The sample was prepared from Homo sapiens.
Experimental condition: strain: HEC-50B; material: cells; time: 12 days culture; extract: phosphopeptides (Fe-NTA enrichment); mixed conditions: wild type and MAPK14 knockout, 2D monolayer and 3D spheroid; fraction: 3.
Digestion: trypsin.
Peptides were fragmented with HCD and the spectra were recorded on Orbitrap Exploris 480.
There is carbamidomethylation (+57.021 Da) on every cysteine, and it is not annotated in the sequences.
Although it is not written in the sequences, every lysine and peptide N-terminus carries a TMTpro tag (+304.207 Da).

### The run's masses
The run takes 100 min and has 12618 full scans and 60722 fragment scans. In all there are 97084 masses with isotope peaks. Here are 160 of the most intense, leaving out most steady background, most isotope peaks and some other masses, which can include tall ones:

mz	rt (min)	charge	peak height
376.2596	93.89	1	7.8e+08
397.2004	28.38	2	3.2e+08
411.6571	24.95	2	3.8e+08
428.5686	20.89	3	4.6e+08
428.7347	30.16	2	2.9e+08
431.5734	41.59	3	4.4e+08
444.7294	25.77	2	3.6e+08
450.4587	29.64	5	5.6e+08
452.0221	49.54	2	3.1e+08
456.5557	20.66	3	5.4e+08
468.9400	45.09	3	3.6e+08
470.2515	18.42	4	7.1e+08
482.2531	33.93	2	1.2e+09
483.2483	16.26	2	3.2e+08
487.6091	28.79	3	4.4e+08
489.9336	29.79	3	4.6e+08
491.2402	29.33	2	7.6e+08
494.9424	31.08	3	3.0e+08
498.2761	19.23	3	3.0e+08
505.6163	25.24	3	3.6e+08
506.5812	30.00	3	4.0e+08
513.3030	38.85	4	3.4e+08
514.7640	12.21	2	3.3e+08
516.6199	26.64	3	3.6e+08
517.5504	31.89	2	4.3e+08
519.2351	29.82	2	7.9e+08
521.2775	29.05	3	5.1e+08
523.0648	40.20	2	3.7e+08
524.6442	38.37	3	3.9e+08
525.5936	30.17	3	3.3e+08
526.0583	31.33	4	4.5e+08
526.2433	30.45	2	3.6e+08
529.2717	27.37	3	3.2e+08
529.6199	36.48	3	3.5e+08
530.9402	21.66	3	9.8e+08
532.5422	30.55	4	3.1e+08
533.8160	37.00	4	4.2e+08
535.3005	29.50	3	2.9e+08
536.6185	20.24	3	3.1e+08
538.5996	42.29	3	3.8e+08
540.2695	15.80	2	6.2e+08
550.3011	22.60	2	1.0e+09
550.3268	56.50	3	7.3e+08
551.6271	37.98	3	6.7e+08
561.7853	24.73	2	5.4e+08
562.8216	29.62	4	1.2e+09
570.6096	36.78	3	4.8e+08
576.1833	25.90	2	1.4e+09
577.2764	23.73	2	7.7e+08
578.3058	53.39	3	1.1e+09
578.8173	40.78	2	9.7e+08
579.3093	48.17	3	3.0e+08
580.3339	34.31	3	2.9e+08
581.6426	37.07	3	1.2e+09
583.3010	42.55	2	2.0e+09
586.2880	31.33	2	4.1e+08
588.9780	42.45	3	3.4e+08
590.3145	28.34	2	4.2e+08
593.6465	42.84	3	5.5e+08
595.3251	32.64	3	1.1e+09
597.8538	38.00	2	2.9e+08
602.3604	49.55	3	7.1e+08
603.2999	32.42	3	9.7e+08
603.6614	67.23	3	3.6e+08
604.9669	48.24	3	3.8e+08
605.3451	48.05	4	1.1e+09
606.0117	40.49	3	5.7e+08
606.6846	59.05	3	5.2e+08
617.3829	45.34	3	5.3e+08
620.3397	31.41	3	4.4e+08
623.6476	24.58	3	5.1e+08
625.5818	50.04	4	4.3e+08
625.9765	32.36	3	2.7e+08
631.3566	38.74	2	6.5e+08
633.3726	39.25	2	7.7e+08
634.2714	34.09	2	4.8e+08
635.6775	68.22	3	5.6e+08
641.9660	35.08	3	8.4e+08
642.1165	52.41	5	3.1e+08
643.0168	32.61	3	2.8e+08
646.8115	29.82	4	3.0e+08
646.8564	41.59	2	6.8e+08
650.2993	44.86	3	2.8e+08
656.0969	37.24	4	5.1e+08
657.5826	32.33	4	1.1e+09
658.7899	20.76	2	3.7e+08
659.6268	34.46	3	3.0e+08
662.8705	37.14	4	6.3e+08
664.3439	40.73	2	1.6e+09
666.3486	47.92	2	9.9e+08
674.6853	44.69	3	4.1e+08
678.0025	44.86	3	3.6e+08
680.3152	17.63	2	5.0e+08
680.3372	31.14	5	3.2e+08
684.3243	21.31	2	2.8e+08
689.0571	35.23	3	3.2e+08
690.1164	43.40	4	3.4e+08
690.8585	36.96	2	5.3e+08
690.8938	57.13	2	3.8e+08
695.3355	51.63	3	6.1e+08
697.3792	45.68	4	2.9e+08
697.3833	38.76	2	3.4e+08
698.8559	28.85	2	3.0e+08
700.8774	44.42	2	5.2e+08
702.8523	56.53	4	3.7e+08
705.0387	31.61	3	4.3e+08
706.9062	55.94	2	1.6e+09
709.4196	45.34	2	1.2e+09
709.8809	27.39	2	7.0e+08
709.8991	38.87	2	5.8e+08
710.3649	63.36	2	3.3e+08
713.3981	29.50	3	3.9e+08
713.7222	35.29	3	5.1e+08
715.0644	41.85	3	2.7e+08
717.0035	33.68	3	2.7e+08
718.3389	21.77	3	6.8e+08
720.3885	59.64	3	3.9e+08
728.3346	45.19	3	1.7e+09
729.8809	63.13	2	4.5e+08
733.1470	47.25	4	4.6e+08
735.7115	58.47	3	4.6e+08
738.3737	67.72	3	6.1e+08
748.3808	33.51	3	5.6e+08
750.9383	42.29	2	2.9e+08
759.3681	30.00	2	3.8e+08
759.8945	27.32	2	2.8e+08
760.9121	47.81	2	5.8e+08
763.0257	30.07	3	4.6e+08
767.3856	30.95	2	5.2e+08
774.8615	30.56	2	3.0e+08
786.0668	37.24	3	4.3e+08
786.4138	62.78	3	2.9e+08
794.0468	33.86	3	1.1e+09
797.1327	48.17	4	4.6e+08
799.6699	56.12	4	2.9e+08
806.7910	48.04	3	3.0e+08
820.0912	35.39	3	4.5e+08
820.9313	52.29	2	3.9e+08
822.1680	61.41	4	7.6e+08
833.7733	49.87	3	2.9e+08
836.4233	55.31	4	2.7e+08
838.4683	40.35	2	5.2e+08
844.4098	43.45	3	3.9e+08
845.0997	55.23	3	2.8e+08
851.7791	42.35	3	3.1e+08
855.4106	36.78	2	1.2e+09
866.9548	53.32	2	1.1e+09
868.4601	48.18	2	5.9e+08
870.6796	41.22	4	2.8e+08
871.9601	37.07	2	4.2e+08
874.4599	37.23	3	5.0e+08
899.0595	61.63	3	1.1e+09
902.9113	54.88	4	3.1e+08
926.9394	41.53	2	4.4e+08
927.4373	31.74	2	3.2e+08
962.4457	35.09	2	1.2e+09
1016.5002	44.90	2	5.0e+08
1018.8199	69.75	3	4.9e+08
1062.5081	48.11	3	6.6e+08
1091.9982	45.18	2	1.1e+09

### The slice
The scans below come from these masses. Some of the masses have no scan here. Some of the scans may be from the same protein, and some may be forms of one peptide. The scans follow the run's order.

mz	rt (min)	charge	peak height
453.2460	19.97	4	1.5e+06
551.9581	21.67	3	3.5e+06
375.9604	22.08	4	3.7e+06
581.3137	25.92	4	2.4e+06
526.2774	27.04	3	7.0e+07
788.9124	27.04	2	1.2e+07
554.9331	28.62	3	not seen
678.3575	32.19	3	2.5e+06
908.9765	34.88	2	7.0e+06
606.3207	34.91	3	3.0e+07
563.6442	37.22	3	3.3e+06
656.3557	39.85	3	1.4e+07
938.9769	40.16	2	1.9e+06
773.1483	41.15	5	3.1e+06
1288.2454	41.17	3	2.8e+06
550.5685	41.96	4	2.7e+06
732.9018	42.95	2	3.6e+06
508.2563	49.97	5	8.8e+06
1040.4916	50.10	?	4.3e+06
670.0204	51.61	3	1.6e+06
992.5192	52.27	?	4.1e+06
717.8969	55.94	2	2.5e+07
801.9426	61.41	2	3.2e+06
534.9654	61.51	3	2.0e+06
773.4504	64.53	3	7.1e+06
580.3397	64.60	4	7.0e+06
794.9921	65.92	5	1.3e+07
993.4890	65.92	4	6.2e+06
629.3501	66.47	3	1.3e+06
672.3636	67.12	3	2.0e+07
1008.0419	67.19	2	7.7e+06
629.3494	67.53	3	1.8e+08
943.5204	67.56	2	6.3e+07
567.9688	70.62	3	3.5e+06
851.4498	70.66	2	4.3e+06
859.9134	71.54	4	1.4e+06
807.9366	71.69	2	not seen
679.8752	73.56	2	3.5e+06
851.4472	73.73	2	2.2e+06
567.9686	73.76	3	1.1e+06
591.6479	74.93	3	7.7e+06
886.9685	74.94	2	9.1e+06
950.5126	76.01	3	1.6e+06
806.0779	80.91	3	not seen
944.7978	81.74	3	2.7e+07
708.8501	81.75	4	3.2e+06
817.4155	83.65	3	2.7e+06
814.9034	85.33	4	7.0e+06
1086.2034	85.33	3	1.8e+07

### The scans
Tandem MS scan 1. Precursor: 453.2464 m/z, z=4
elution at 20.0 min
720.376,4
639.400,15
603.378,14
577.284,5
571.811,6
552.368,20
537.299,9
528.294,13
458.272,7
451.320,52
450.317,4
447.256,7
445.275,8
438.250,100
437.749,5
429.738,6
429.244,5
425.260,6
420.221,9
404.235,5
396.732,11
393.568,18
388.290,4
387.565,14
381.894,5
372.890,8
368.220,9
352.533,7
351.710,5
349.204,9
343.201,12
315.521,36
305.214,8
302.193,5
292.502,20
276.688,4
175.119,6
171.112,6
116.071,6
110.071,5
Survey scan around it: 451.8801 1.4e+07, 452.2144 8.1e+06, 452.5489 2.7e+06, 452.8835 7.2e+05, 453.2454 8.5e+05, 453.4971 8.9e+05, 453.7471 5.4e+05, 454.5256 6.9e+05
Match: RHHGT[Phospho]PTSTK
Probability: 90%
Other contenders: RHHGTPT[Phospho]STK, probability 5%
Same sequence; the site is what is uncertain.
From: BMP-2-inducible protein kinase (BMP2K, Q9NSY1)
Ions assigned, assuming the first: 438.250 b5-H3PO4++, 451.320 y1, 552.368 y2, 639.400 y3, 396.732 b4++, 368.220 b3++, 537.299 b7-H3PO4++, 305.214 intact tag, 110.071 imm(H), 577.284 b7-H2O++, 276.688 y2++

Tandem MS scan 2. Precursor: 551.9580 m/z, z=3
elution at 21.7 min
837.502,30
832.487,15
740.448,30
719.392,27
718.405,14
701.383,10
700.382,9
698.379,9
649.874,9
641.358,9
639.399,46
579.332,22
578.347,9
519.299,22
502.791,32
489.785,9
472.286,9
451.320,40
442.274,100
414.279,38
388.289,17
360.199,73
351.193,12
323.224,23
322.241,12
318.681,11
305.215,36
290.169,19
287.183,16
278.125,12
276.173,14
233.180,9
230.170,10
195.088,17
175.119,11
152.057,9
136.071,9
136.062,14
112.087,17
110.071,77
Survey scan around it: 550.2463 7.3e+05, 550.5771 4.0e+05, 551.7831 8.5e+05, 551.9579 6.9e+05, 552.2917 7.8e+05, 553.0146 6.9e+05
Relative to scan 1, the neutral mass is about 156.10 Da lighter. Recurring here: that scan's y1 and y3. Shifted by that mass, divided by the ion's charge: that scan's b3++ to 290.169 (b2++ here), b4++ to 318.681 (b3++ here).
Match: HHGT[Phospho]PTSTK
Probability: 99%
Other contenders: -
From: BMP-2-inducible protein kinase (BMP2K, Q9NSY1)
Ions assigned: 442.274 b1, 110.071 imm(H), 360.199 b4-H3PO4++, 639.399 y3, 451.320 y1, 414.279 a1, 305.215 intact tag, 740.448 y4, 837.502 y5, 719.392 b4-H3PO4, 579.332 b2, 519.299 parent-H3PO4+++, 290.169 b2++, 195.088 int(HG), 318.681 b3++

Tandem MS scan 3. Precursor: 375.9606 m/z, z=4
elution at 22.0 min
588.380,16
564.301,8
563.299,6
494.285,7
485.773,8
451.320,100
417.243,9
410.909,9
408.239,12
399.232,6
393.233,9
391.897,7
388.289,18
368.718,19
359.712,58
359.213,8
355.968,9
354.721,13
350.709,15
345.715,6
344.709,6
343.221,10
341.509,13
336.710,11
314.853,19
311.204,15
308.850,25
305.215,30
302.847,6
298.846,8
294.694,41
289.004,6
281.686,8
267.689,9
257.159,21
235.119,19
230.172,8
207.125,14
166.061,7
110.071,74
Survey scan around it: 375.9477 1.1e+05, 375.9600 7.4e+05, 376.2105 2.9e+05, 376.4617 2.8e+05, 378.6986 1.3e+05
Match: RTSS[Phospho]PHK
Probability: 75%
Other contenders: RTS[Phospho]SPHK, probability 20%
Same sequence; the site is what is uncertain.
From: Poly(A) polymerase alpha (PAPOLA, P51003)
Ions assigned, assuming the first: 451.320 y1, 110.071 imm(H), 359.712 b4-H3PO4++, 294.694 y2++, 305.215 intact tag, 235.119 int(PH), 588.380 y2, 207.125 int(PH-CO), 408.239 b5-H3PO4++, 343.221 y3++, 281.686 b2++

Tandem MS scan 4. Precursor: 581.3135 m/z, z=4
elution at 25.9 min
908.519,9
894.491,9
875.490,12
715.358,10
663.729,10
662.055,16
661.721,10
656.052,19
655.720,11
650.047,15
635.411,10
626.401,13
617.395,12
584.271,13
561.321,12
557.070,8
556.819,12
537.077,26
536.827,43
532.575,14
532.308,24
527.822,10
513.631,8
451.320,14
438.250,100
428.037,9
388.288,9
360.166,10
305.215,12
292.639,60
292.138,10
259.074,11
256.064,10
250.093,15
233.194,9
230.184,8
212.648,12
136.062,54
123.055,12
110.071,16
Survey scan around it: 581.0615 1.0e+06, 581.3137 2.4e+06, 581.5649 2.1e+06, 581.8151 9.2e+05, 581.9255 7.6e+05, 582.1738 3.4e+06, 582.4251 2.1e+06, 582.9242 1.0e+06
Match: RHHGT[Phospho]PTS[Phospho]TKK
Probability: 30%
Other contenders: RHHGT[Phospho]PT[Phospho]STKK, probability 20%; RHHGT[Phospho]PTST[Phospho]KK, probability 10%
Same sequence; the site is what is uncertain.
From: BMP-2-inducible protein kinase (BMP2K, Q9NSY1), if the peptide is right
Ions assigned, assuming the first: 438.250 b5-H3PO4++, 110.071 imm(H), 451.320 y1, 626.401 y6-H3PO4++, 305.215 intact tag, 556.819 parent-H3PO4++++, 875.490 b5-H3PO4, 557.070 parent-H3PO4++++ isotope

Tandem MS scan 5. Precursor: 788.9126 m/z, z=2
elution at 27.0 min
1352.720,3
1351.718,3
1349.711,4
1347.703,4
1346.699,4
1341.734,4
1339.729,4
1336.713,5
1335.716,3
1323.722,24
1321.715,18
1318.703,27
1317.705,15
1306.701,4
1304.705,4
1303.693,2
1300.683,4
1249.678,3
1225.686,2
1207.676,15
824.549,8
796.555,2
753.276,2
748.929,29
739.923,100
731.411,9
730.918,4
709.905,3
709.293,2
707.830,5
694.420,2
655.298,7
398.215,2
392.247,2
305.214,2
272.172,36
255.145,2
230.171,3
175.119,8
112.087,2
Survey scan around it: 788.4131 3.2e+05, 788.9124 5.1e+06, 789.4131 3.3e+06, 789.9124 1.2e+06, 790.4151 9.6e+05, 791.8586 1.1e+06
Match: SKPCGS[Phospho]PR
Probability: 99%
Other contenders: -
From: Unconventional myosin-IXb (MYO9B, Q13459)
Ions assigned: 739.923 parent-H3PO4++, 272.172 y2, 1207.676 b6-H3PO4, 175.119 y1, 824.549 b2, 655.298 y6-H3PO4, 796.555 a2, 305.214 intact tag, 753.276 y6, 398.215 y4-H3PO4, 255.145 y2-NH3, 392.247 b1, 112.087 imm(R-NH3)

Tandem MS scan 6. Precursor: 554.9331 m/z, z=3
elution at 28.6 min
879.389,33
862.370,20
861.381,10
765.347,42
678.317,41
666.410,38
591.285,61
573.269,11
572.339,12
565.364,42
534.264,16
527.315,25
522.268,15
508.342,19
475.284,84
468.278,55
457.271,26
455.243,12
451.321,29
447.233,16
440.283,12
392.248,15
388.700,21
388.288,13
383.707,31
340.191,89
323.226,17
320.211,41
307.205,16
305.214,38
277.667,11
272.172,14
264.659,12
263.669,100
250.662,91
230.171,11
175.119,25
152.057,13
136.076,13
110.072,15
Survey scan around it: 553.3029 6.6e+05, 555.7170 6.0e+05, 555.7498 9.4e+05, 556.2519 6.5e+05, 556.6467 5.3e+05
Match: TS[Phospho]PLNSSGSSQGR isolated at M+1
Probability: 85%
Other contenders: T[Phospho]SPLNSSGSSQGR isolated at M+1, probability 10%
Same sequence; the site is what is uncertain.
From: Poly(A) polymerase alpha (PAPOLA, P51003)
Ions assigned, assuming the first: 475.284 b2-H3PO4, 591.285 y6, 765.347 y8, 678.317 y7, 305.214 intact tag, 879.389 y9, 175.119 y1, 862.370 y9-NH3, 534.264 y5, 447.233 y4, 572.339 b3-H3PO4, 573.269 b2, 861.381 y9-H2O

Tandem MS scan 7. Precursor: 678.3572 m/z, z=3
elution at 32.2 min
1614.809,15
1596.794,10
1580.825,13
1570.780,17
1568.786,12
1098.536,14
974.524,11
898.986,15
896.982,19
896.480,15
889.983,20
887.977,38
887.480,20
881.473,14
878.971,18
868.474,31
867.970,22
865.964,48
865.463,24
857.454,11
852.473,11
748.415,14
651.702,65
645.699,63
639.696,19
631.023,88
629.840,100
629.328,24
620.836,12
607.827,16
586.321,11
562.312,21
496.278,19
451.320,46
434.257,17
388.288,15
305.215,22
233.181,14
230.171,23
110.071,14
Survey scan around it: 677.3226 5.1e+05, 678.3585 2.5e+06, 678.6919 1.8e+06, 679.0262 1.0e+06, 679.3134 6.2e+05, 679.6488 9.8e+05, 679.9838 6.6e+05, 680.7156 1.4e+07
Match: unidentified

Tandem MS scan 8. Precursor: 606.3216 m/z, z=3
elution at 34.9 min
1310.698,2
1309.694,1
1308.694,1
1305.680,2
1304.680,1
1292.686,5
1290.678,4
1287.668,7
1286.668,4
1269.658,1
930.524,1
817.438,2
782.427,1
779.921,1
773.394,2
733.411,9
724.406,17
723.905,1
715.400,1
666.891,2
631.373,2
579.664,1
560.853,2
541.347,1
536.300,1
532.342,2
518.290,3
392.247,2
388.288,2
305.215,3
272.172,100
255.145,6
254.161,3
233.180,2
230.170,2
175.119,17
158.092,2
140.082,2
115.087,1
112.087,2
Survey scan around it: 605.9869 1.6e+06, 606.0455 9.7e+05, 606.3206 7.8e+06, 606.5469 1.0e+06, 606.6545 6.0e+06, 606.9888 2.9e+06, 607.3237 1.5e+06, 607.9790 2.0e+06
Match: SGS[Phospho]LKGPDDPR
Probability: 95%
Other contenders: S[Phospho]GSLKGPDDPR, probability 5%
Same sequence; the site is what is uncertain.
From: Protein bicaudal D homolog 1 (BICD1, Q96G01)
Ions assigned, assuming the first: 272.172 y2, 175.119 y1, 724.406 b9-H3PO4++, 255.145 y2-NH3, 254.161 y2-H2O, 518.290 b3-H3PO4, 305.215 intact tag, 532.342 b5-H3PO4++, 773.394 b9++, 631.373 b4-H3PO4, 158.092 y1-NH3, 666.891 b8-H3PO4++, 392.247 b1, 112.087 imm(R-NH3), 560.853 b6-H3PO4++, 536.300 y7-NH3++

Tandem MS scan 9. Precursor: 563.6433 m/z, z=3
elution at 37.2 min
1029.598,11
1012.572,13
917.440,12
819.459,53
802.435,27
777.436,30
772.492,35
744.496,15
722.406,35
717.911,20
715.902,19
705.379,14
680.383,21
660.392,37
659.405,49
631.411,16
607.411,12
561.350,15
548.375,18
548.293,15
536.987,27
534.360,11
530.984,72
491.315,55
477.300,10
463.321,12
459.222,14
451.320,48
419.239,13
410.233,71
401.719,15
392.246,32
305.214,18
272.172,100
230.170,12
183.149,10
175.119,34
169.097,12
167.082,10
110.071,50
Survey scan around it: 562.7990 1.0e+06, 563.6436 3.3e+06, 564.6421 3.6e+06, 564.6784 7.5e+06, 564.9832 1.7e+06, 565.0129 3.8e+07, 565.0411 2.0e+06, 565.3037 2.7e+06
Match: SVAPLPPQRS[Phospho]PR
Probability: 99%
Other contenders: -
From: Rhotekin (RTKN, Q9BST9)
Ions assigned: 272.172 y2, 530.984 parent-H3PO4+++, 410.233 y7-H3PO4++, 491.315 b2, 819.459 y7-H3PO4, 659.405 b4, 660.392 b10-H3PO4++, 772.492 b5, 722.406 y6-H3PO4, 175.119 y1, 392.246 b1, 305.214 intact tag, 631.411 a4, 744.496 a5, 459.222 y7++, 463.321 a2, 917.440 y7, 169.097 int(AP), 534.360 a3, 1029.598 y9-H3PO4

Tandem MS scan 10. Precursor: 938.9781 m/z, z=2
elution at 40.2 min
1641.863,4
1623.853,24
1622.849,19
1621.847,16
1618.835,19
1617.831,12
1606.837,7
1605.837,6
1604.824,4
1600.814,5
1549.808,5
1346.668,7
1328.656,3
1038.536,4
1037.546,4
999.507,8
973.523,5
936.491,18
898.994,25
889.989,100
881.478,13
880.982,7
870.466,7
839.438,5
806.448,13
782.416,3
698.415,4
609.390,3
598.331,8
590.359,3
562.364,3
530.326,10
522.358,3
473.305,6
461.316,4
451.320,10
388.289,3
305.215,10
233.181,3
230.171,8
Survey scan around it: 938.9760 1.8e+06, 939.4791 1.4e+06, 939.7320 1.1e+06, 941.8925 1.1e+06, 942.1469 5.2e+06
Match: REFS[Phospho]GGSYSAK
Probability: 80%
Other contenders: REFSGGS[Phospho]YSAK, probability 20%
Same sequence; the site is what is uncertain.
From: Serine/threonine-protein kinase MRCK alpha (CDC42BPA, Q5VT25)
Ions assigned, assuming the first: 889.989 parent-H3PO4++, 806.448 b4-H3PO4, 305.215 intact tag, 451.320 y1, 973.523 y7, 461.316 b1, 562.364 a2, 1328.656 b10-H3PO4, 590.359 b2, 609.390 y3, 522.358 y2

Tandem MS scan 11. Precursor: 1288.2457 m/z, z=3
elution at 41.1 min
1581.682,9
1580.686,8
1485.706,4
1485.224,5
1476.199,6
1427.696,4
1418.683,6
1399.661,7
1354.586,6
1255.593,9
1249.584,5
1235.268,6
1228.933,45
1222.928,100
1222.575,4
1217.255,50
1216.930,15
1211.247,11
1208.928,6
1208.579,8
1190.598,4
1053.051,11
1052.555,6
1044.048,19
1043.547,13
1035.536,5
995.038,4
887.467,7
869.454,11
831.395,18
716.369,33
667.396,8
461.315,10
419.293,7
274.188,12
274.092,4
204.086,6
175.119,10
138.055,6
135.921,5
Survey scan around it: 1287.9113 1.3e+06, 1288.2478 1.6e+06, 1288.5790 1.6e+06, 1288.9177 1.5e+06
Match: RHSSDINHLVT[Phospho]QGRES[Phospho]PEGSYTDDANQEVR isolated at M+1
Probability: 35%
Other contenders: RHS[Phospho]SDINHLVTQGRES[Phospho]PEGSYTDDANQEVR isolated at M+1, probability 30%; RHSS[Phospho]DINHLVTQGRES[Phospho]PEGSYTDDANQEVR isolated at M+1, probability 15%
Same sequence; the site is what is uncertain.
From: Formin-binding protein 1-like (FNBP1L, Q5T0N5), if the peptide is right
Ions assigned, assuming the first: 716.369 y6, 831.395 y7, 274.188 y2, 869.454 b5-H2O, 461.315 b1, 175.119 y1, 1581.682 y14 isotope, 667.396 b3-H2O, 1580.686 y14, 887.467 b5, 1354.586 y12

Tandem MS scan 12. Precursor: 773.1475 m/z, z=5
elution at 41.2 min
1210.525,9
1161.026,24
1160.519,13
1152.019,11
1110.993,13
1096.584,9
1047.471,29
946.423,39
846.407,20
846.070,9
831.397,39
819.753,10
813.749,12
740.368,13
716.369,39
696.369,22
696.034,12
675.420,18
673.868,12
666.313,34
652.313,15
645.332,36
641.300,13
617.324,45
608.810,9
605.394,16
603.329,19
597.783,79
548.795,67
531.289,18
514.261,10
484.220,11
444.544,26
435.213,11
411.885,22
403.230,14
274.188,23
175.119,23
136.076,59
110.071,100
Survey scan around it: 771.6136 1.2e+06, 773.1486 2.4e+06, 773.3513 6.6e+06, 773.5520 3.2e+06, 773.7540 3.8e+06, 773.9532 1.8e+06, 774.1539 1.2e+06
Match: RHSS[Phospho]DINHLVTQGRES[Phospho]PEGSYTDDANQEVR
Probability: 40%
Other contenders: RHS[Phospho]SDINHLVTQGRES[Phospho]PEGSYTDDANQEVR, probability 30%; RHSS[Phospho]DINHLVTQGRESPEGS[Phospho]YTDDANQEVR, probability 15%; RHS[Phospho]SDINHLVTQGRESPEGS[Phospho]YTDDANQEVR, probability 10%
Same sequence; the site is what is uncertain.
From: Formin-binding protein 1-like (FNBP1L, Q5T0N5)
Ions assigned, assuming the first: 110.071 imm(H), 597.783 b7++, 548.795 b7-H3PO4++, 136.076 imm(Y), 617.324 b8-H3PO4++, 831.397 y7, 716.369 y6, 946.423 y8, 645.332 y5, 666.313 b8++, 1047.471 y9, 444.544 b8+++, 1161.026 y21-H3PO4++ isotope, 274.188 y2, 175.119 y1, 531.289 y4, 403.230 y3, 1160.519 y21-H3PO4++, 1110.993 y20-H3PO4++, 673.868 b9-H3PO4++, 484.220 b5++, 514.261 y4-NH3, 1096.584 b7-H3PO4, 1210.525 y10

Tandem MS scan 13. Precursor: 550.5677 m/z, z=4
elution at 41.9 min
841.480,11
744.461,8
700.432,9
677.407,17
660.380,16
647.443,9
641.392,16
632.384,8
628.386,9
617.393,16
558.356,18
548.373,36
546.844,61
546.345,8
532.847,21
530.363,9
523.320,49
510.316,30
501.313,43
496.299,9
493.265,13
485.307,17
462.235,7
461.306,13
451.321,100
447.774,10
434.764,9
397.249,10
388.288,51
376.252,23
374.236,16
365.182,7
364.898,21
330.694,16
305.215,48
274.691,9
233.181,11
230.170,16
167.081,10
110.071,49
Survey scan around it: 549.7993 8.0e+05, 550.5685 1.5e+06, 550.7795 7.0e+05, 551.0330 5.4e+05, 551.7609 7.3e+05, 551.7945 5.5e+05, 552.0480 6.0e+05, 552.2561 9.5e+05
Match: AFHKPPPTS[Phospho]PK
Probability: 95%
Other contenders: -
From: IQ domain-containing protein E (IQCE, Q6IPM2)
Ions assigned: 451.321 y1, 546.844 b4++, 110.071 imm(H), 523.320 b2, 305.215 intact tag, 548.373 y2, 376.252 b1, 364.898 b4+++, 660.380 b3, 617.393 y3-H3PO4, 330.694 b3++, 397.249 b5+++, 530.363 y2-H2O, 274.691 y2++, 632.384 a3

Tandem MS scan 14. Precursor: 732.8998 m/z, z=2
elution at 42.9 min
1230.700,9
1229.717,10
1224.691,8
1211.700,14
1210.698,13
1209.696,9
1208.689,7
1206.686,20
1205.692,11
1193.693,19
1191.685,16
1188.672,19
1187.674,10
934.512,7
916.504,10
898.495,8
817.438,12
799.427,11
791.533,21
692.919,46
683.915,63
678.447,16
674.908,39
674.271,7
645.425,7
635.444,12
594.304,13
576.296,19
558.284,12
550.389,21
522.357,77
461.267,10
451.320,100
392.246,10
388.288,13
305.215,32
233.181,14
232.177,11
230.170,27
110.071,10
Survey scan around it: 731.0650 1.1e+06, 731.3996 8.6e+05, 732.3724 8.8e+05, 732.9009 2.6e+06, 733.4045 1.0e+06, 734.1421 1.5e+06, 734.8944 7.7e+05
Match: SS[Phospho]DIQVK
Probability: 95%
Other contenders: -
From: Stathmin (STMN1, P16949)
Ions assigned: 451.320 y1, 683.915 parent-H3PO4++, 305.215 intact tag, 550.389 y2, 791.533 y4, 576.296 b3-H3PO4, 678.447 y3, 817.438 b5-H3PO4, 916.504 b6-H3PO4, 461.267 b2-H3PO4, 392.246 b1, 674.271 b3

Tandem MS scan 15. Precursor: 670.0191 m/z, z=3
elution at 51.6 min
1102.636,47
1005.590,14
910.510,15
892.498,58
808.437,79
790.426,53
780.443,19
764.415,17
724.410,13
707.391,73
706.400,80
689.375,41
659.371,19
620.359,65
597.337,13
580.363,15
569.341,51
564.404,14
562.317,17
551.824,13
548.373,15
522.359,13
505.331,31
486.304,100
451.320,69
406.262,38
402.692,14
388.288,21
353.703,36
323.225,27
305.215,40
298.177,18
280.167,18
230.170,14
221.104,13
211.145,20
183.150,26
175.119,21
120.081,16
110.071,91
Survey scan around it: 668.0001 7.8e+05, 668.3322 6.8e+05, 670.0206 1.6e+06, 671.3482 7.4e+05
Match: TVDSTPLSVHT[Phospho]PTLR
Probability: 99%
Other contenders: -
From: Serine/threonine-protein kinase MRCK alpha (CDC42BPA, Q5VT25)
Ions assigned: 486.304 y4, 110.071 imm(H), 706.400 y6-H3PO4, 808.437 b5, 707.391 b4, 620.359 b3, 892.498 y8-H3PO4, 790.426 b5-H2O, 569.341 y5-H3PO4, 1102.636 y10-H3PO4, 689.375 b4-H2O, 305.215 intact tag, 406.262 b1, 353.703 y6-H3PO4++, 505.331 b2, 183.150 int(PL-CO), 175.119 y1, 211.145 int(PL), 780.443 a5, 280.167 int(PLS-H2O), 298.177 int(PLS), 402.692 y6++, 1005.590 y9-H3PO4, 551.824 y10-H3PO4++

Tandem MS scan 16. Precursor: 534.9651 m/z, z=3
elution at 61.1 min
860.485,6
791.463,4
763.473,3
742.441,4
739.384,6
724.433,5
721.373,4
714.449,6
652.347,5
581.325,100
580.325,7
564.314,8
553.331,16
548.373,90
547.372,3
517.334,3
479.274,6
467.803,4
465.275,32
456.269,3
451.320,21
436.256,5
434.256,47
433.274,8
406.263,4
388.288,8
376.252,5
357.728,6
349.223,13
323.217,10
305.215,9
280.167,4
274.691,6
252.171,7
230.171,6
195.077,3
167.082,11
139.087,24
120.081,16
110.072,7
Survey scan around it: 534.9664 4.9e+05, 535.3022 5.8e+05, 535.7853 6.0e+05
Match: EFPLS[Phospho]PPK
Probability: 99%
Other contenders: -
From: Stathmin (STMN1, P16949)
Ions assigned: 581.325 b2, 548.373 y2, 434.256 b1, 451.320 y1, 553.331 a2, 120.081 imm(F), 323.217 y3++, 305.215 intact tag, 357.728 y4-H3PO4++, 860.485 b5-H3PO4, 274.691 y2++, 714.449 y4-H3PO4, 406.263 a1, 791.463 b4, 763.473 a4

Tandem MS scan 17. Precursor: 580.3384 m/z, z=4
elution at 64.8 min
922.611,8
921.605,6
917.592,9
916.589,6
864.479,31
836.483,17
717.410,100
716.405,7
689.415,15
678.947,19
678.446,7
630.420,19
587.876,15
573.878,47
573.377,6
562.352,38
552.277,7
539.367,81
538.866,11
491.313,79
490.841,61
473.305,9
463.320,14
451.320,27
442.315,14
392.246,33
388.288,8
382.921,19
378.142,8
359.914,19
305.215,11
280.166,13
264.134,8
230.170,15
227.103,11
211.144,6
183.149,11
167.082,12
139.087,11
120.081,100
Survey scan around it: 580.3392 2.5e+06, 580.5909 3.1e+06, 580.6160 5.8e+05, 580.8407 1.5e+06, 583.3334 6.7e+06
Match: SVPEFPLS[Phospho]PPKK
Probability: 99%
Other contenders: -
From: Stathmin (STMN1, P16949)
Ions assigned: 120.081 imm(F), 717.410 b4, 539.367 y4++, 491.313 b2, 490.841 y3++, 573.878 y5-H3PO4++, 392.246 b1, 864.479 b5, 451.320 y1, 359.914 y4+++, 630.420 y6-H3PO4++, 678.947 y7-H3PO4++, 836.483 a5, 689.415 a4, 463.320 a2, 442.315 y2++, 183.149 int(PL-CO), 227.103 int(PE), 305.215 intact tag, 473.305 b2-H2O, 378.142 int(PLS[Phospho]), 211.144 int(PL)

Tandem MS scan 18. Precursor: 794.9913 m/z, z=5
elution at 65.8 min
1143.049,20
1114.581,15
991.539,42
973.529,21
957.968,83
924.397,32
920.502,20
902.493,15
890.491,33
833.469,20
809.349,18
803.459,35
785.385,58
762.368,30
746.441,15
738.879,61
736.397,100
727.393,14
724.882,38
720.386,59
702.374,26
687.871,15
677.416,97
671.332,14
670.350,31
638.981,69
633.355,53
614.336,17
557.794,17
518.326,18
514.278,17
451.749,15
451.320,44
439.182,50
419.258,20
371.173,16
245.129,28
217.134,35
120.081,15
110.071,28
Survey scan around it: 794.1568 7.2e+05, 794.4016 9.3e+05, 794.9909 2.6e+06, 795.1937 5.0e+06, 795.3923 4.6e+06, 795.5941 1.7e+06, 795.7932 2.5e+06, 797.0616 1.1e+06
Match: NVDSLSAPHNHPPEDPFGSVPFISHSGS[Phospho]PEK
Probability: 99%
Other contenders: -
From: BMP-2-inducible protein kinase (BMP2K, Q9NSY1)
Ions assigned: 736.397 y11-H3PO4++, 677.416 y3, 957.968 b15++, 638.981 b15+++, 738.879 b11++, 720.386 b4, 785.385 y11++, 633.355 b3, 439.182 int(PPED), 451.320 y1, 991.539 b7, 217.134 int(PF-CO), 803.459 y5-H3PO4, 890.491 y6-H3PO4, 670.350 b10++, 110.071 imm(H), 245.129 int(PF), 702.374 b4-H2O, 973.529 b7-H2O, 920.502 b6, 419.258 b1, 833.469 b5, 1143.049 b19-H2O++, 518.326 b2, 557.794 y8-H3PO4++, 614.336 y9-H3PO4++, 514.278 y7-H3PO4++, 1114.581 y8-H3PO4, 687.871 y10-H3PO4++, 902.493 b6-H2O, 746.441 y4-H3PO4, 120.081 imm(F), 671.332 b16+++

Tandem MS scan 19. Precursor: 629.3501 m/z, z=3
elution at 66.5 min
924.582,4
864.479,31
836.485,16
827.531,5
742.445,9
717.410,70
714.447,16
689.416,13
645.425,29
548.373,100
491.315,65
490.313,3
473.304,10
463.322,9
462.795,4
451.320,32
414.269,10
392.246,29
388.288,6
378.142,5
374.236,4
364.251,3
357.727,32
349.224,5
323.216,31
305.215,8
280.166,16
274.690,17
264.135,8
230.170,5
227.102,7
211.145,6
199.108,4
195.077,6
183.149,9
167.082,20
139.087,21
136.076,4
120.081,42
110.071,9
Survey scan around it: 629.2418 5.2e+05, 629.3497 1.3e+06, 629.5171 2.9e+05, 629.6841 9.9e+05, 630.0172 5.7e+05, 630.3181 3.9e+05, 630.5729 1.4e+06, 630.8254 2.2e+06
Against scan 16, this peptide measures about 283.15 Da heavier. Shared peaks include scan 16's y1, y2, y2++ and y3++. Moved by the same mass: that scan's b1 to 717.410 (b4 here), b2 to 864.479 (b5 here).
Match: SVPEFPLS[Phospho]PPK
Probability: 99%
Other contenders: -
From: Stathmin (STMN1, P16949)
Ions assigned: 548.373 y2, 717.410 b4, 491.315 b2, 120.081 imm(F), 451.320 y1, 357.727 y4-H3PO4++, 323.216 y3++, 864.479 b5, 645.425 y3, 392.246 b1, 274.690 y2++, 836.485 a5, 714.447 y4-H3PO4, 689.416 a4, 414.269 y5-H3PO4++, 473.304 b2-H2O, 463.322 a2, 183.149 int(PL-CO), 305.215 intact tag, 227.102 int(PE), 211.145 int(PL), 378.142 int(PLS[Phospho]), 827.531 y5-H3PO4, 199.108 int(PE-CO), 924.582 y6-H3PO4, 462.795 y6-H3PO4++, 364.251 a1

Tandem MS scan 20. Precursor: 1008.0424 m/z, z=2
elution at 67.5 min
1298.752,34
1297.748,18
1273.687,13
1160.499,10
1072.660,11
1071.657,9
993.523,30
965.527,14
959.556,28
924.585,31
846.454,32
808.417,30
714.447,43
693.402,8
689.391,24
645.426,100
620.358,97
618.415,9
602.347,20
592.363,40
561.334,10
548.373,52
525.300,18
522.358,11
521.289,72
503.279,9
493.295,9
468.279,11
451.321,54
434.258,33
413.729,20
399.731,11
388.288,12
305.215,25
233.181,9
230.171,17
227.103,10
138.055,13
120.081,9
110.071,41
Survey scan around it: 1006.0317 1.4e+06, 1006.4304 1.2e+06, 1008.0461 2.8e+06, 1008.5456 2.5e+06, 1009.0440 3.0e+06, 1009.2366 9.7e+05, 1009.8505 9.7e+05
Against scan 19, this peptide measures about 129.04 Da heavier. Recurring here: that scan's y1, y2 and y3. Shifted by that mass: scan 19's b1 to 521.289 (b2 here), b2 to 620.358 (b3 here), b4 to 846.454 (b5 here), b5 to 993.523 (b6 here).
Match: ESVPEFPLS[Phospho]PPK
Probability: 99%
Other contenders: -
From: Stathmin (STMN1, P16949)
Ions assigned: 645.426 y3, 620.358 b3, 521.289 b2, 451.321 y1, 548.373 y2, 714.447 y4-H3PO4, 592.363 a3, 434.258 b1, 846.454 b5, 924.585 y6-H3PO4, 993.523 b6, 305.215 intact tag, 602.347 b3-H2O, 1297.748 y9-H3PO4, 965.527 a6, 1072.660 y7-H3PO4 isotope, 227.103 int(PE), 1071.657 y7-H3PO4, 503.279 b2-H2O, 120.081 imm(F), 493.295 a2

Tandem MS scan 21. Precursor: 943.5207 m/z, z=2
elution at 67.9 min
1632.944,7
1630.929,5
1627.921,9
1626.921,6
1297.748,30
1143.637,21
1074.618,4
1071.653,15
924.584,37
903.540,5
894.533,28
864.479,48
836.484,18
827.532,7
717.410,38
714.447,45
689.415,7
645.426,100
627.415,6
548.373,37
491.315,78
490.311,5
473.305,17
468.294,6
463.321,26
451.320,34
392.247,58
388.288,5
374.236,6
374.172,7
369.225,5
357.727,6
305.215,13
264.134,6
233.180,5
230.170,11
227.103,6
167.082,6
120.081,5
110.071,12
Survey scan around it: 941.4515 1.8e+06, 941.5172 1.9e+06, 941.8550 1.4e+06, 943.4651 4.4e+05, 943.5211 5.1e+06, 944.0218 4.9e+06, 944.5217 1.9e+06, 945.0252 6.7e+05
Same neutral mass as scan 19, at another charge. Shared peaks include scan 19's b1, b2, b4, b5, y1, y2 and y3.
Match: SVPEFPLS[Phospho]PPK
Probability: 99%
Other contenders: -
From: Stathmin (STMN1, P16949)
Ions assigned: 645.426 y3, 491.315 b2, 392.247 b1, 864.479 b5, 714.447 y4-H3PO4, 717.410 b4, 548.373 y2, 924.584 y6-H3PO4, 451.320 y1, 1297.748 y9-H3PO4, 894.533 parent-H3PO4++, 463.321 a2, 1143.637 b8-H3PO4, 836.484 a5, 473.305 b2-H2O, 1071.653 y7-H3PO4, 305.215 intact tag, 689.415 a4, 827.532 y5-H3PO4, 374.172 int(PEF), 627.415 y3-H2O, 227.103 int(PE), 120.081 imm(F), 1074.618 b7

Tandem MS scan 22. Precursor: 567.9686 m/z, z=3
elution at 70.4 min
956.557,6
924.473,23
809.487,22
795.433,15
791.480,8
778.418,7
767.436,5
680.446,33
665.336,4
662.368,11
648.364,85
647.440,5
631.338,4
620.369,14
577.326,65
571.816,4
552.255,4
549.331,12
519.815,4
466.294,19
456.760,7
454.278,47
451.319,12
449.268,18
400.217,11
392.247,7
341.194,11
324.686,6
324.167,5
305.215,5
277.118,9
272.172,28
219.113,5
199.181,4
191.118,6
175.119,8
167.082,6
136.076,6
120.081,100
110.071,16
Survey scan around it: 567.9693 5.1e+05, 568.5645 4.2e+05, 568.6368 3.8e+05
Match: SGQAFELILS[Phospho]PR
Probability: 99%
Other contenders: -
From: Stathmin (STMN1, P16949)
Ions assigned: 120.081 imm(F), 648.364 b4, 577.326 b3, 454.278 y4-H3PO4, 680.446 y6-H3PO4, 272.172 y2, 924.473 b6, 809.487 y7-H3PO4, 449.268 b2, 795.433 b5, 620.369 a4, 549.331 a3, 341.194 y3-H3PO4, 277.118 int(FE), 175.119 y1, 778.418 y6, 392.247 b1, 956.557 y8-H3PO4, 191.118 int(AF-CO), 324.167 y5-H2O++, 305.215 intact tag, 219.113 int(AF), 767.436 a5, 665.336 y5, 631.338 b4-NH3, 552.255 y4

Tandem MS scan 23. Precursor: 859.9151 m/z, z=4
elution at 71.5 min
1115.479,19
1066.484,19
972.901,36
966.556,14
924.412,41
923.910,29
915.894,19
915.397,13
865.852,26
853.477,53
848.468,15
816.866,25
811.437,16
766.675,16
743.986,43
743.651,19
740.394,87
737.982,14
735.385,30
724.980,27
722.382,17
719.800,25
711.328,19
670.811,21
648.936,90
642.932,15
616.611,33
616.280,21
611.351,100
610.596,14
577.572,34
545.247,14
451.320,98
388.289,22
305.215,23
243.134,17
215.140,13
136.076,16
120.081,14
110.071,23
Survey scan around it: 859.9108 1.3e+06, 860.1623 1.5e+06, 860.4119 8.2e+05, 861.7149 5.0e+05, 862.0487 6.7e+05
Match: GRDS[Phospho]GEEAHDYEVDINGLEILECK
Probability: 90%
Other contenders: -
From: Protein bicaudal D homolog 1 (BICD1, Q96G01)
Ions assigned: 611.351 y2, 451.320 y1, 648.936 b14+++, 740.394 y3, 853.477 y4, 743.986 b17+++ isotope, 924.412 b14-H3PO4++ isotope, 972.901 b14++, 577.572 b12+++, 923.910 b14-H3PO4++, 865.852 b12++, 719.800 b10++, 816.866 b12-H3PO4++, 110.071 imm(H), 305.215 intact tag, 670.811 b10-H3PO4++, 743.651 b17+++, 1115.479 b7, 243.134 int(LE), 722.382 y3-H2O, 136.076 imm(Y), 610.596 b13+++, 966.556 y5, 215.140 int(LE-CO)

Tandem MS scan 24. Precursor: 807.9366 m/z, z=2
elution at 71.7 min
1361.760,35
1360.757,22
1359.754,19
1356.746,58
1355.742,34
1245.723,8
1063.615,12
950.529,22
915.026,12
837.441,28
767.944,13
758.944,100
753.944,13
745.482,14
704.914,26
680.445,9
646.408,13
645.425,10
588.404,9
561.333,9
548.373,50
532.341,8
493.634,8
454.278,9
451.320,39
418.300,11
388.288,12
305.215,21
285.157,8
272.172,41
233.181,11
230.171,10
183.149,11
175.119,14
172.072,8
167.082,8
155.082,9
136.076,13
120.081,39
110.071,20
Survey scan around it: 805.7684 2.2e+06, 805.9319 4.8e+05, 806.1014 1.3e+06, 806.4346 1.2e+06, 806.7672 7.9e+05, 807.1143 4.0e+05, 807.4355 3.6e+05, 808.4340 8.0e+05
Compared with scan 22, the neutral mass is about 87.03 Da lighter. The peaks in common include that scan's y1 and y2. Shifted by that mass: scan 22's b4 to 561.333 (b3 here), b6 to 837.441 (b5 here).
Match: GQAFELILS[Phospho]PR
Probability: 99%
Other contenders: -
From: Stathmin (STMN1, P16949)
Ions assigned: 758.944 parent-H3PO4++, 272.172 y2, 120.081 imm(F), 837.441 b5, 950.529 b6, 305.215 intact tag, 175.119 y1, 1063.615 b7, 561.333 b3, 454.278 y4-H3PO4, 680.445 y6-H3PO4, 1245.723 b9-H3PO4

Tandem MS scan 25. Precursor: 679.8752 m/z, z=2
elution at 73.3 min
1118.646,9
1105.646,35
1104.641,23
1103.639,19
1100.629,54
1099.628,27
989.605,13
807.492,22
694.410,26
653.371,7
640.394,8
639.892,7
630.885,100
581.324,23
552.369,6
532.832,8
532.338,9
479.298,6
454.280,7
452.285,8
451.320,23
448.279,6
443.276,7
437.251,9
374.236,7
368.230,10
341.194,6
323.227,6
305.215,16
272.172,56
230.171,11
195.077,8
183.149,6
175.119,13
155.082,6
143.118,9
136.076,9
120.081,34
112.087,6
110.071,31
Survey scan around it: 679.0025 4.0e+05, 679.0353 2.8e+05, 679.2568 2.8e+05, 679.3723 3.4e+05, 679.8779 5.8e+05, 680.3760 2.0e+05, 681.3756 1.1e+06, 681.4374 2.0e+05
Against scan 24, this peptide measures about 256.12 Da lighter. Recurring here: that scan's y1 and y2. Moved by the same mass: that scan's b5 to 581.324 (b2 here), b6 to 694.410 (b3 here), b7 to 807.492 (b4 here).
Match: FELILS[Phospho]PR
Probability: 99%
Other contenders: -
From: Stathmin (STMN1, P16949)
Ions assigned: 630.885 parent-H3PO4++, 272.172 y2, 120.081 imm(F), 694.410 b3, 581.324 b2, 807.492 b4, 305.215 intact tag, 175.119 y1, 989.605 b6-H3PO4, 452.285 b1, 454.280 y4-H3PO4, 341.194 y3-H3PO4, 112.087 imm(R-NH3)

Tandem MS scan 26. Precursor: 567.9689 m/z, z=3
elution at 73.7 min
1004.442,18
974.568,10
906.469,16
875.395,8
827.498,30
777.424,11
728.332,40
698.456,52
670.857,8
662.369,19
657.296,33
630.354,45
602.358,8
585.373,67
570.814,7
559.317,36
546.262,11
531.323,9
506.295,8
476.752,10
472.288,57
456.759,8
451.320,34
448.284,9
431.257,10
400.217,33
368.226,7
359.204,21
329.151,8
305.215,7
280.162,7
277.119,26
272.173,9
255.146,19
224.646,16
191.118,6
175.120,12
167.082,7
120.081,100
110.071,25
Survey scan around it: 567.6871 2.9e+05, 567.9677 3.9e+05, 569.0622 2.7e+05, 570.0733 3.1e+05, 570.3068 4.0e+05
Match: S[Phospho]GQAFELILSPR
Probability: 99%
Other contenders: -
From: Stathmin (STMN1, P16949)
Ions assigned: 120.081 imm(F), 585.373 y5, 472.288 y4, 698.456 y6, 630.354 b4-H3PO4, 728.332 b4, 559.317 b3-H3PO4, 657.296 b3, 827.498 y7, 277.119 int(FE), 359.204 y3, 255.146 y2-NH3, 1004.442 b6, 906.469 b6-H3PO4, 175.120 y1, 777.424 b5-H3PO4, 431.257 b2-H3PO4, 974.568 y8, 272.173 y2, 875.395 b5, 305.215 intact tag

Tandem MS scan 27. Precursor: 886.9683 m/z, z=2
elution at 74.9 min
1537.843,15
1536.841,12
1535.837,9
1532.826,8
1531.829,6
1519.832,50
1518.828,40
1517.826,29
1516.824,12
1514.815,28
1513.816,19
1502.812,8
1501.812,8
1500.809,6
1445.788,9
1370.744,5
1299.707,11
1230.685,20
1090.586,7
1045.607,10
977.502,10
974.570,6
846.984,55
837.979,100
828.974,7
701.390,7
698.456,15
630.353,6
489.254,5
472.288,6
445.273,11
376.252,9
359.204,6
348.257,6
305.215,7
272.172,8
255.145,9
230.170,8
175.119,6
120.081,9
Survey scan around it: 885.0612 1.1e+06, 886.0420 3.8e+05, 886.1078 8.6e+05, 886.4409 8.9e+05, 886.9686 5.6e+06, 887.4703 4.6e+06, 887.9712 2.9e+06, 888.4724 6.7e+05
Against scan 26, the neutral mass is about 71.04 Da heavier. Recurring here: that scan's y1, y2, y3, y4, y6 and y8.
Match: AS[Phospho]GQAFELILSPR
Probability: 99%
Other contenders: -
From: Stathmin (STMN1, P16949)
Ions assigned: 837.979 parent-H3PO4++, 1230.685 y11, 698.456 y6, 445.273 b2-H3PO4, 1299.707 y12-H3PO4, 977.502 b7-H3PO4, 1045.607 y9, 255.145 y2-NH3, 376.252 b1, 120.081 imm(F), 272.172 y2, 1090.586 b8-H3PO4, 701.390 b5-H3PO4, 305.215 intact tag, 359.204 y3, 348.257 a1, 974.570 y8, 630.353 b4-H3PO4, 472.288 y4, 175.119 y1

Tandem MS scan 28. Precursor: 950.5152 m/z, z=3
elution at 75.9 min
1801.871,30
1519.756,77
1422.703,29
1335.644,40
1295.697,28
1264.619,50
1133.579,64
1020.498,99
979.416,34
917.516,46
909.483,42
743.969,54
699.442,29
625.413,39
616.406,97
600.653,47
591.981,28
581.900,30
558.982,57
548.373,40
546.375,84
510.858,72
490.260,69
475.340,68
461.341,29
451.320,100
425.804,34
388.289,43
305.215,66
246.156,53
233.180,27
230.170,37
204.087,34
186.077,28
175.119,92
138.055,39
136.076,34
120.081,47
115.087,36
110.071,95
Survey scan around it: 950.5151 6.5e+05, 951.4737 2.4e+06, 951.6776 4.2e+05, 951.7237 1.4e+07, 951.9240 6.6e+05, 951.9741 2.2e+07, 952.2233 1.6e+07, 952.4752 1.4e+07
Match: KLVAAAS[Phospho]PSAMLSQSLDLSDR isolated at M+1
Probability: 98%
Other contenders: -
From: Unconventional myosin-IXb (MYO9B, Q13459)
Ions assigned: 1020.498 y9, 616.406 b7-H3PO4++, 175.119 y1, 546.375 b5++, 1519.756 y14, 510.858 b4++, 490.260 y4, 475.340 b3++, 305.215 intact tag, 1133.579 y10, 743.969 b10-H3PO4++, 1264.619 y11, 917.516 parent-H3PO4+++, 1335.644 y12, 425.804 b2++, 581.900 b6++, 1801.871 y18-H3PO4, 1422.703 y13

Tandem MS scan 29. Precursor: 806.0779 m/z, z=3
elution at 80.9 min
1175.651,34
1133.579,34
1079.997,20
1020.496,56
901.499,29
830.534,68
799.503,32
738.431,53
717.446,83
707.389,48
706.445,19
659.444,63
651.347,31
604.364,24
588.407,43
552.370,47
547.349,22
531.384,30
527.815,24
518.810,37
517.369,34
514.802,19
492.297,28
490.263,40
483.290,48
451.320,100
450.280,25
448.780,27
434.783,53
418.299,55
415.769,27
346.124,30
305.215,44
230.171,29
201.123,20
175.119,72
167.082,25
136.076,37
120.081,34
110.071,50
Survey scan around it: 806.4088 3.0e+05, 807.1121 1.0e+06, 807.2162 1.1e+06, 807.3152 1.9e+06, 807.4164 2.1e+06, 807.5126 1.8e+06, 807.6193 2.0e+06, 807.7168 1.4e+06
Match: LVAAAS[Phospho]PSAMLSQSLDLSDR
Probability: 90%
Other contenders: -
From: Unconventional myosin-IXb (MYO9B, Q13459)
Ions assigned: 175.119 y1, 659.444 b4, 1020.496 y9, 418.299 b1, 305.215 intact tag, 588.407 b3, 490.263 y4, 1133.579 y10, 517.369 b2, 799.503 b6-H3PO4

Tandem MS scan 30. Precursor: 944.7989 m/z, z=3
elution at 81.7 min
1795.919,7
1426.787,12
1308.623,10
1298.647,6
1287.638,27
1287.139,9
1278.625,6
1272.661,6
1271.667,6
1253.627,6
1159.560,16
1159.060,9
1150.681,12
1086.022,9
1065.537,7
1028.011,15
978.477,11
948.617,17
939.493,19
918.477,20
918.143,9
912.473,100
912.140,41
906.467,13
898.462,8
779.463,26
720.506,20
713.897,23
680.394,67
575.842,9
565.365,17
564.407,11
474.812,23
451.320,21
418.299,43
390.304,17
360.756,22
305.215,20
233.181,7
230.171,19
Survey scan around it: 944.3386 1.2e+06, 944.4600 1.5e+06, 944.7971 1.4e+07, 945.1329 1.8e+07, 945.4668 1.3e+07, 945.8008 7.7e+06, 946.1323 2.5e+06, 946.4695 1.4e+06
Match: LFDVCGS[Phospho]QDFESDLDRLK
Probability: 99%
Other contenders: -
From: DNA repair protein RAD50 (RAD50, Q92878)
Ions assigned: 912.473 parent-H3PO4+++ isotope, 680.394 b3, 418.299 b1, 912.140 parent-H3PO4+++, 779.463 b4, 474.812 y5++, 713.897 y9++, 360.756 y3++, 451.320 y1, 305.215 intact tag, 720.506 y3, 939.493 b5, 390.304 a1, 948.617 y5, 565.365 b2, 1159.560 y17-H3PO4++ isotope, 1028.011 y15-H3PO4++, 1150.681 y7, 1426.787 y9, 564.407 y2, 978.477 y14-H3PO4++, 1308.623 b9-H3PO4, 1159.060 y17-H3PO4++, 575.842 y7++, 898.462 y13-H3PO4++, 1065.537 b7-H3PO4, 1795.919 y13-H3PO4

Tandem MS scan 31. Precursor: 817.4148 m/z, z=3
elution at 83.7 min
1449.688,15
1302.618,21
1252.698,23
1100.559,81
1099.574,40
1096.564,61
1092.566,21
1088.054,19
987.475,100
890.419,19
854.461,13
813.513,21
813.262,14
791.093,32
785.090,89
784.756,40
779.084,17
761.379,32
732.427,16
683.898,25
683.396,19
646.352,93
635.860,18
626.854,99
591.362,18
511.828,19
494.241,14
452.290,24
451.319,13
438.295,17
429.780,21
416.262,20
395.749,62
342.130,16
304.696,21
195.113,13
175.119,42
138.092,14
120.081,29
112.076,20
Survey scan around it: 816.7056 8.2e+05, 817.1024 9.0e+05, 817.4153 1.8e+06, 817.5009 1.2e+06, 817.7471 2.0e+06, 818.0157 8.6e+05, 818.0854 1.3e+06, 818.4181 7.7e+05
Match: FRLS[Phospho]LFSDLPEDTELQR
Probability: 99%
Other contenders: -
From: Rhotekin (RTKN, Q9BST9)
Ions assigned: 987.475 y8, 626.854 b8-H3PO4++, 646.352 y5, 785.090 parent-H3PO4+++ isotope, 1100.559 y9, 395.749 b4-H3PO4++, 175.119 y1, 784.756 parent-H3PO4+++, 761.379 y6, 120.081 imm(F), 683.898 b9-H3PO4++ isotope, 1252.698 b8-H3PO4, 304.696 b2++, 1302.618 y11, 416.262 y3, 683.396 b9-H3PO4++, 890.419 y7, 591.362 b2-NH3, 342.130 int(PED), 1449.688 y12, 494.241 y8++

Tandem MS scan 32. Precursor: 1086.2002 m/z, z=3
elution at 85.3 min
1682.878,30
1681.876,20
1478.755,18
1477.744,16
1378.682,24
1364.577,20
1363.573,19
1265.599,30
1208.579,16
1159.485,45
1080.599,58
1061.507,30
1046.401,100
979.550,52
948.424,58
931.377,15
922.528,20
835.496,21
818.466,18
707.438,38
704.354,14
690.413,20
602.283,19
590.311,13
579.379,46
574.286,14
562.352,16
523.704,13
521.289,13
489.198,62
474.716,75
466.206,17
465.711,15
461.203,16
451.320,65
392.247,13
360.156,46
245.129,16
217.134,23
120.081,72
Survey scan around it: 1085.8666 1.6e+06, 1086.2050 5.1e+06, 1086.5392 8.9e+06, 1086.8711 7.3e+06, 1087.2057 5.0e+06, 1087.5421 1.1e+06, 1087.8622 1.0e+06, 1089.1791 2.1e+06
Match: SES[Phospho]NEDLFGLVPFDEITGSQQQK
Probability: 99%
Other contenders: -
From: BMP-2-inducible protein kinase (BMP2K, Q9NSY1)
Ions assigned: 1046.401 b6, 120.081 imm(F), 451.320 y1, 489.198 int(PFDE), 948.424 b6-H3PO4, 1080.599 y7, 979.550 y6, 579.379 y2, 360.156 int(PFD), 1159.485 b7, 707.438 y3, 1682.878 y12 isotope, 1061.507 b7-H3PO4, 1265.599 b9-H3PO4, 1378.682 b10-H3PO4, 217.134 int(PF-CO), 835.496 y4, 690.413 y3-NH3, 922.528 y5, 1364.577 b9 isotope, 1681.876 y12, 1363.573 b9, 602.283 int(PFDEI), 818.466 y4-NH3, 1478.755 b11-H3PO4 isotope, 1477.744 b11-H3PO4, 245.129 int(PF), 1208.579 b8-H3PO4, 562.352 y2-NH3, 931.377 b5, 704.354 b4-H3PO4, 521.289 b2, 392.247 b1, 590.311 b3-H3PO4

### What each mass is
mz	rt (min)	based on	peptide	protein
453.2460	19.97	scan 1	RHHGT[Phospho]PTSTK (site uncertain)	BMP2K
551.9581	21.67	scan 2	HHGT[Phospho]PTSTK	BMP2K
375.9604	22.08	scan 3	RTSS[Phospho]PHK (site uncertain)	PAPOLA
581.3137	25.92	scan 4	RHHGT[Phospho]PTS[Phospho]TKK (only a guess)	BMP2K, if the peptide is right
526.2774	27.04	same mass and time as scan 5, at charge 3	SKPCGS[Phospho]PR	MYO9B
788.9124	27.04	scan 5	SKPCGS[Phospho]PR	MYO9B
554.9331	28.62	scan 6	TS[Phospho]PLNSSGSSQGR isolated at M+1 (site uncertain)	PAPOLA
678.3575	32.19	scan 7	unlabelled	-
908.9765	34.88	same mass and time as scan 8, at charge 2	SGS[Phospho]LKGPDDPR (site uncertain)	BICD1
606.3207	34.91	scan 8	SGS[Phospho]LKGPDDPR (site uncertain)	BICD1
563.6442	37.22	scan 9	SVAPLPPQRS[Phospho]PR	RTKN
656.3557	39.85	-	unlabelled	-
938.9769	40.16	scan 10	REFS[Phospho]GGSYSAK (site uncertain)	CDC42BPA
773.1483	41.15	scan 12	RHSS[Phospho]DINHLVTQGRES[Phospho]PEGSYTDDANQEVR (site uncertain)	FNBP1L
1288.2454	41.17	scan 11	RHSSDINHLVT[Phospho]QGRES[Phospho]PEGSYTDDANQEVR isolated at M+1 (only a guess)	FNBP1L, if the peptide is right
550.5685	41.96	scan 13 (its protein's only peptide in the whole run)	AFHKPPPTS[Phospho]PK	IQCE (rests on one peptide)
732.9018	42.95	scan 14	SS[Phospho]DIQVK	STMN1
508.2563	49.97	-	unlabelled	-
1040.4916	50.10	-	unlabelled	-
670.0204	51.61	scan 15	TVDSTPLSVHT[Phospho]PTLR	CDC42BPA
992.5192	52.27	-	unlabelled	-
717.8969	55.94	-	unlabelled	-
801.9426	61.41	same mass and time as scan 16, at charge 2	EFPLS[Phospho]PPK	STMN1
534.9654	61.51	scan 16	EFPLS[Phospho]PPK	STMN1
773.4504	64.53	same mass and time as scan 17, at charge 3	SVPEFPLS[Phospho]PPKK	STMN1
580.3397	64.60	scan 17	SVPEFPLS[Phospho]PPKK	STMN1
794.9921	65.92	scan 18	NVDSLSAPHNHPPEDPFGSVPFISHSGS[Phospho]PEK	BMP2K
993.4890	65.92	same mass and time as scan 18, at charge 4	NVDSLSAPHNHPPEDPFGSVPFISHSGS[Phospho]PEK	BMP2K
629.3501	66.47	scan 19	SVPEFPLS[Phospho]PPK	STMN1
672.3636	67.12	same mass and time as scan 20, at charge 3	ESVPEFPLS[Phospho]PPK	STMN1
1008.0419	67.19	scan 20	ESVPEFPLS[Phospho]PPK	STMN1
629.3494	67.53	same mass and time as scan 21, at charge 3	SVPEFPLS[Phospho]PPK	STMN1
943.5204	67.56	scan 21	SVPEFPLS[Phospho]PPK	STMN1
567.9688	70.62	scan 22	SGQAFELILS[Phospho]PR	STMN1
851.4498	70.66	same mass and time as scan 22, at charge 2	SGQAFELILS[Phospho]PR	STMN1
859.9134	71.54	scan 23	GRDS[Phospho]GEEAHDYEVDINGLEILECK	BICD1
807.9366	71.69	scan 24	GQAFELILS[Phospho]PR	STMN1
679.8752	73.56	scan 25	FELILS[Phospho]PR	STMN1
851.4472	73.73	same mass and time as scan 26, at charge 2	S[Phospho]GQAFELILSPR	STMN1
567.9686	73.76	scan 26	S[Phospho]GQAFELILSPR	STMN1
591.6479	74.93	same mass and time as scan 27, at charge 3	AS[Phospho]GQAFELILSPR	STMN1
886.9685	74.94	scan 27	AS[Phospho]GQAFELILSPR	STMN1
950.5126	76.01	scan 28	KLVAAAS[Phospho]PSAMLSQSLDLSDR isolated at M+1	MYO9B
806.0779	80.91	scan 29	LVAAAS[Phospho]PSAMLSQSLDLSDR	MYO9B
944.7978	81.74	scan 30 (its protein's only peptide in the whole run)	LFDVCGS[Phospho]QDFESDLDRLK	RAD50 (rests on one peptide)
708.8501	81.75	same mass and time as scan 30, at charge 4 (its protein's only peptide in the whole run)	LFDVCGS[Phospho]QDFESDLDRLK	RAD50 (rests on one peptide)
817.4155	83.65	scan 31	FRLS[Phospho]LFSDLPEDTELQR	RTKN
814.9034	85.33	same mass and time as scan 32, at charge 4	SES[Phospho]NEDLFGLVPFDEITGSQQQK	BMP2K
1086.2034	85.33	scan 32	SES[Phospho]NEDLFGLVPFDEITGSQQQK	BMP2K

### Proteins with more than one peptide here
- Scans 1, 2, 18 and 32: 4 peptides of BMP-2-inducible protein kinase (BMP2K, Q9NSY1). These scans cover residues 662-692, 947-969 and 996-1005 of its 1161 residues. Scan 4 may belong here too.
- Scans 3 and 6: 2 peptides of Poly(A) polymerase alpha (PAPOLA, P51003). These scans cover residues 544-556 and 651-657 of its 745 residues.
- Scans 5, 28 and 29: 3 peptides of Unconventional myosin-IXb (MYO9B, Q13459). These scans cover residues 1276-1283 and 1317-1337 of its 2157 residues.
- Scans 8 and 23: 2 peptides of Protein bicaudal D homolog 1 (BICD1, Q96G01). These scans cover residues 396-419 and 546-556 of its 975 residues.
- Scans 9 and 31: 2 peptides of Rhotekin (RTKN, Q9BST9). These scans cover residues 27-43 and 534-545 of its 563 residues.
- Scans 10 and 15: 2 peptides of Serine/threonine-protein kinase MRCK alpha (CDC42BPA, Q5VT25). These scans cover residues 982-996 and 1648-1658 of its 1732 residues.
- Scans 14, 16, 17, 19, 20, 21, 22, 24, 25, 26 and 27: 9 peptides of Stathmin (STMN1, P16949). These scans cover residues 3-9, 15-27 and 30-42 of its 149 residues.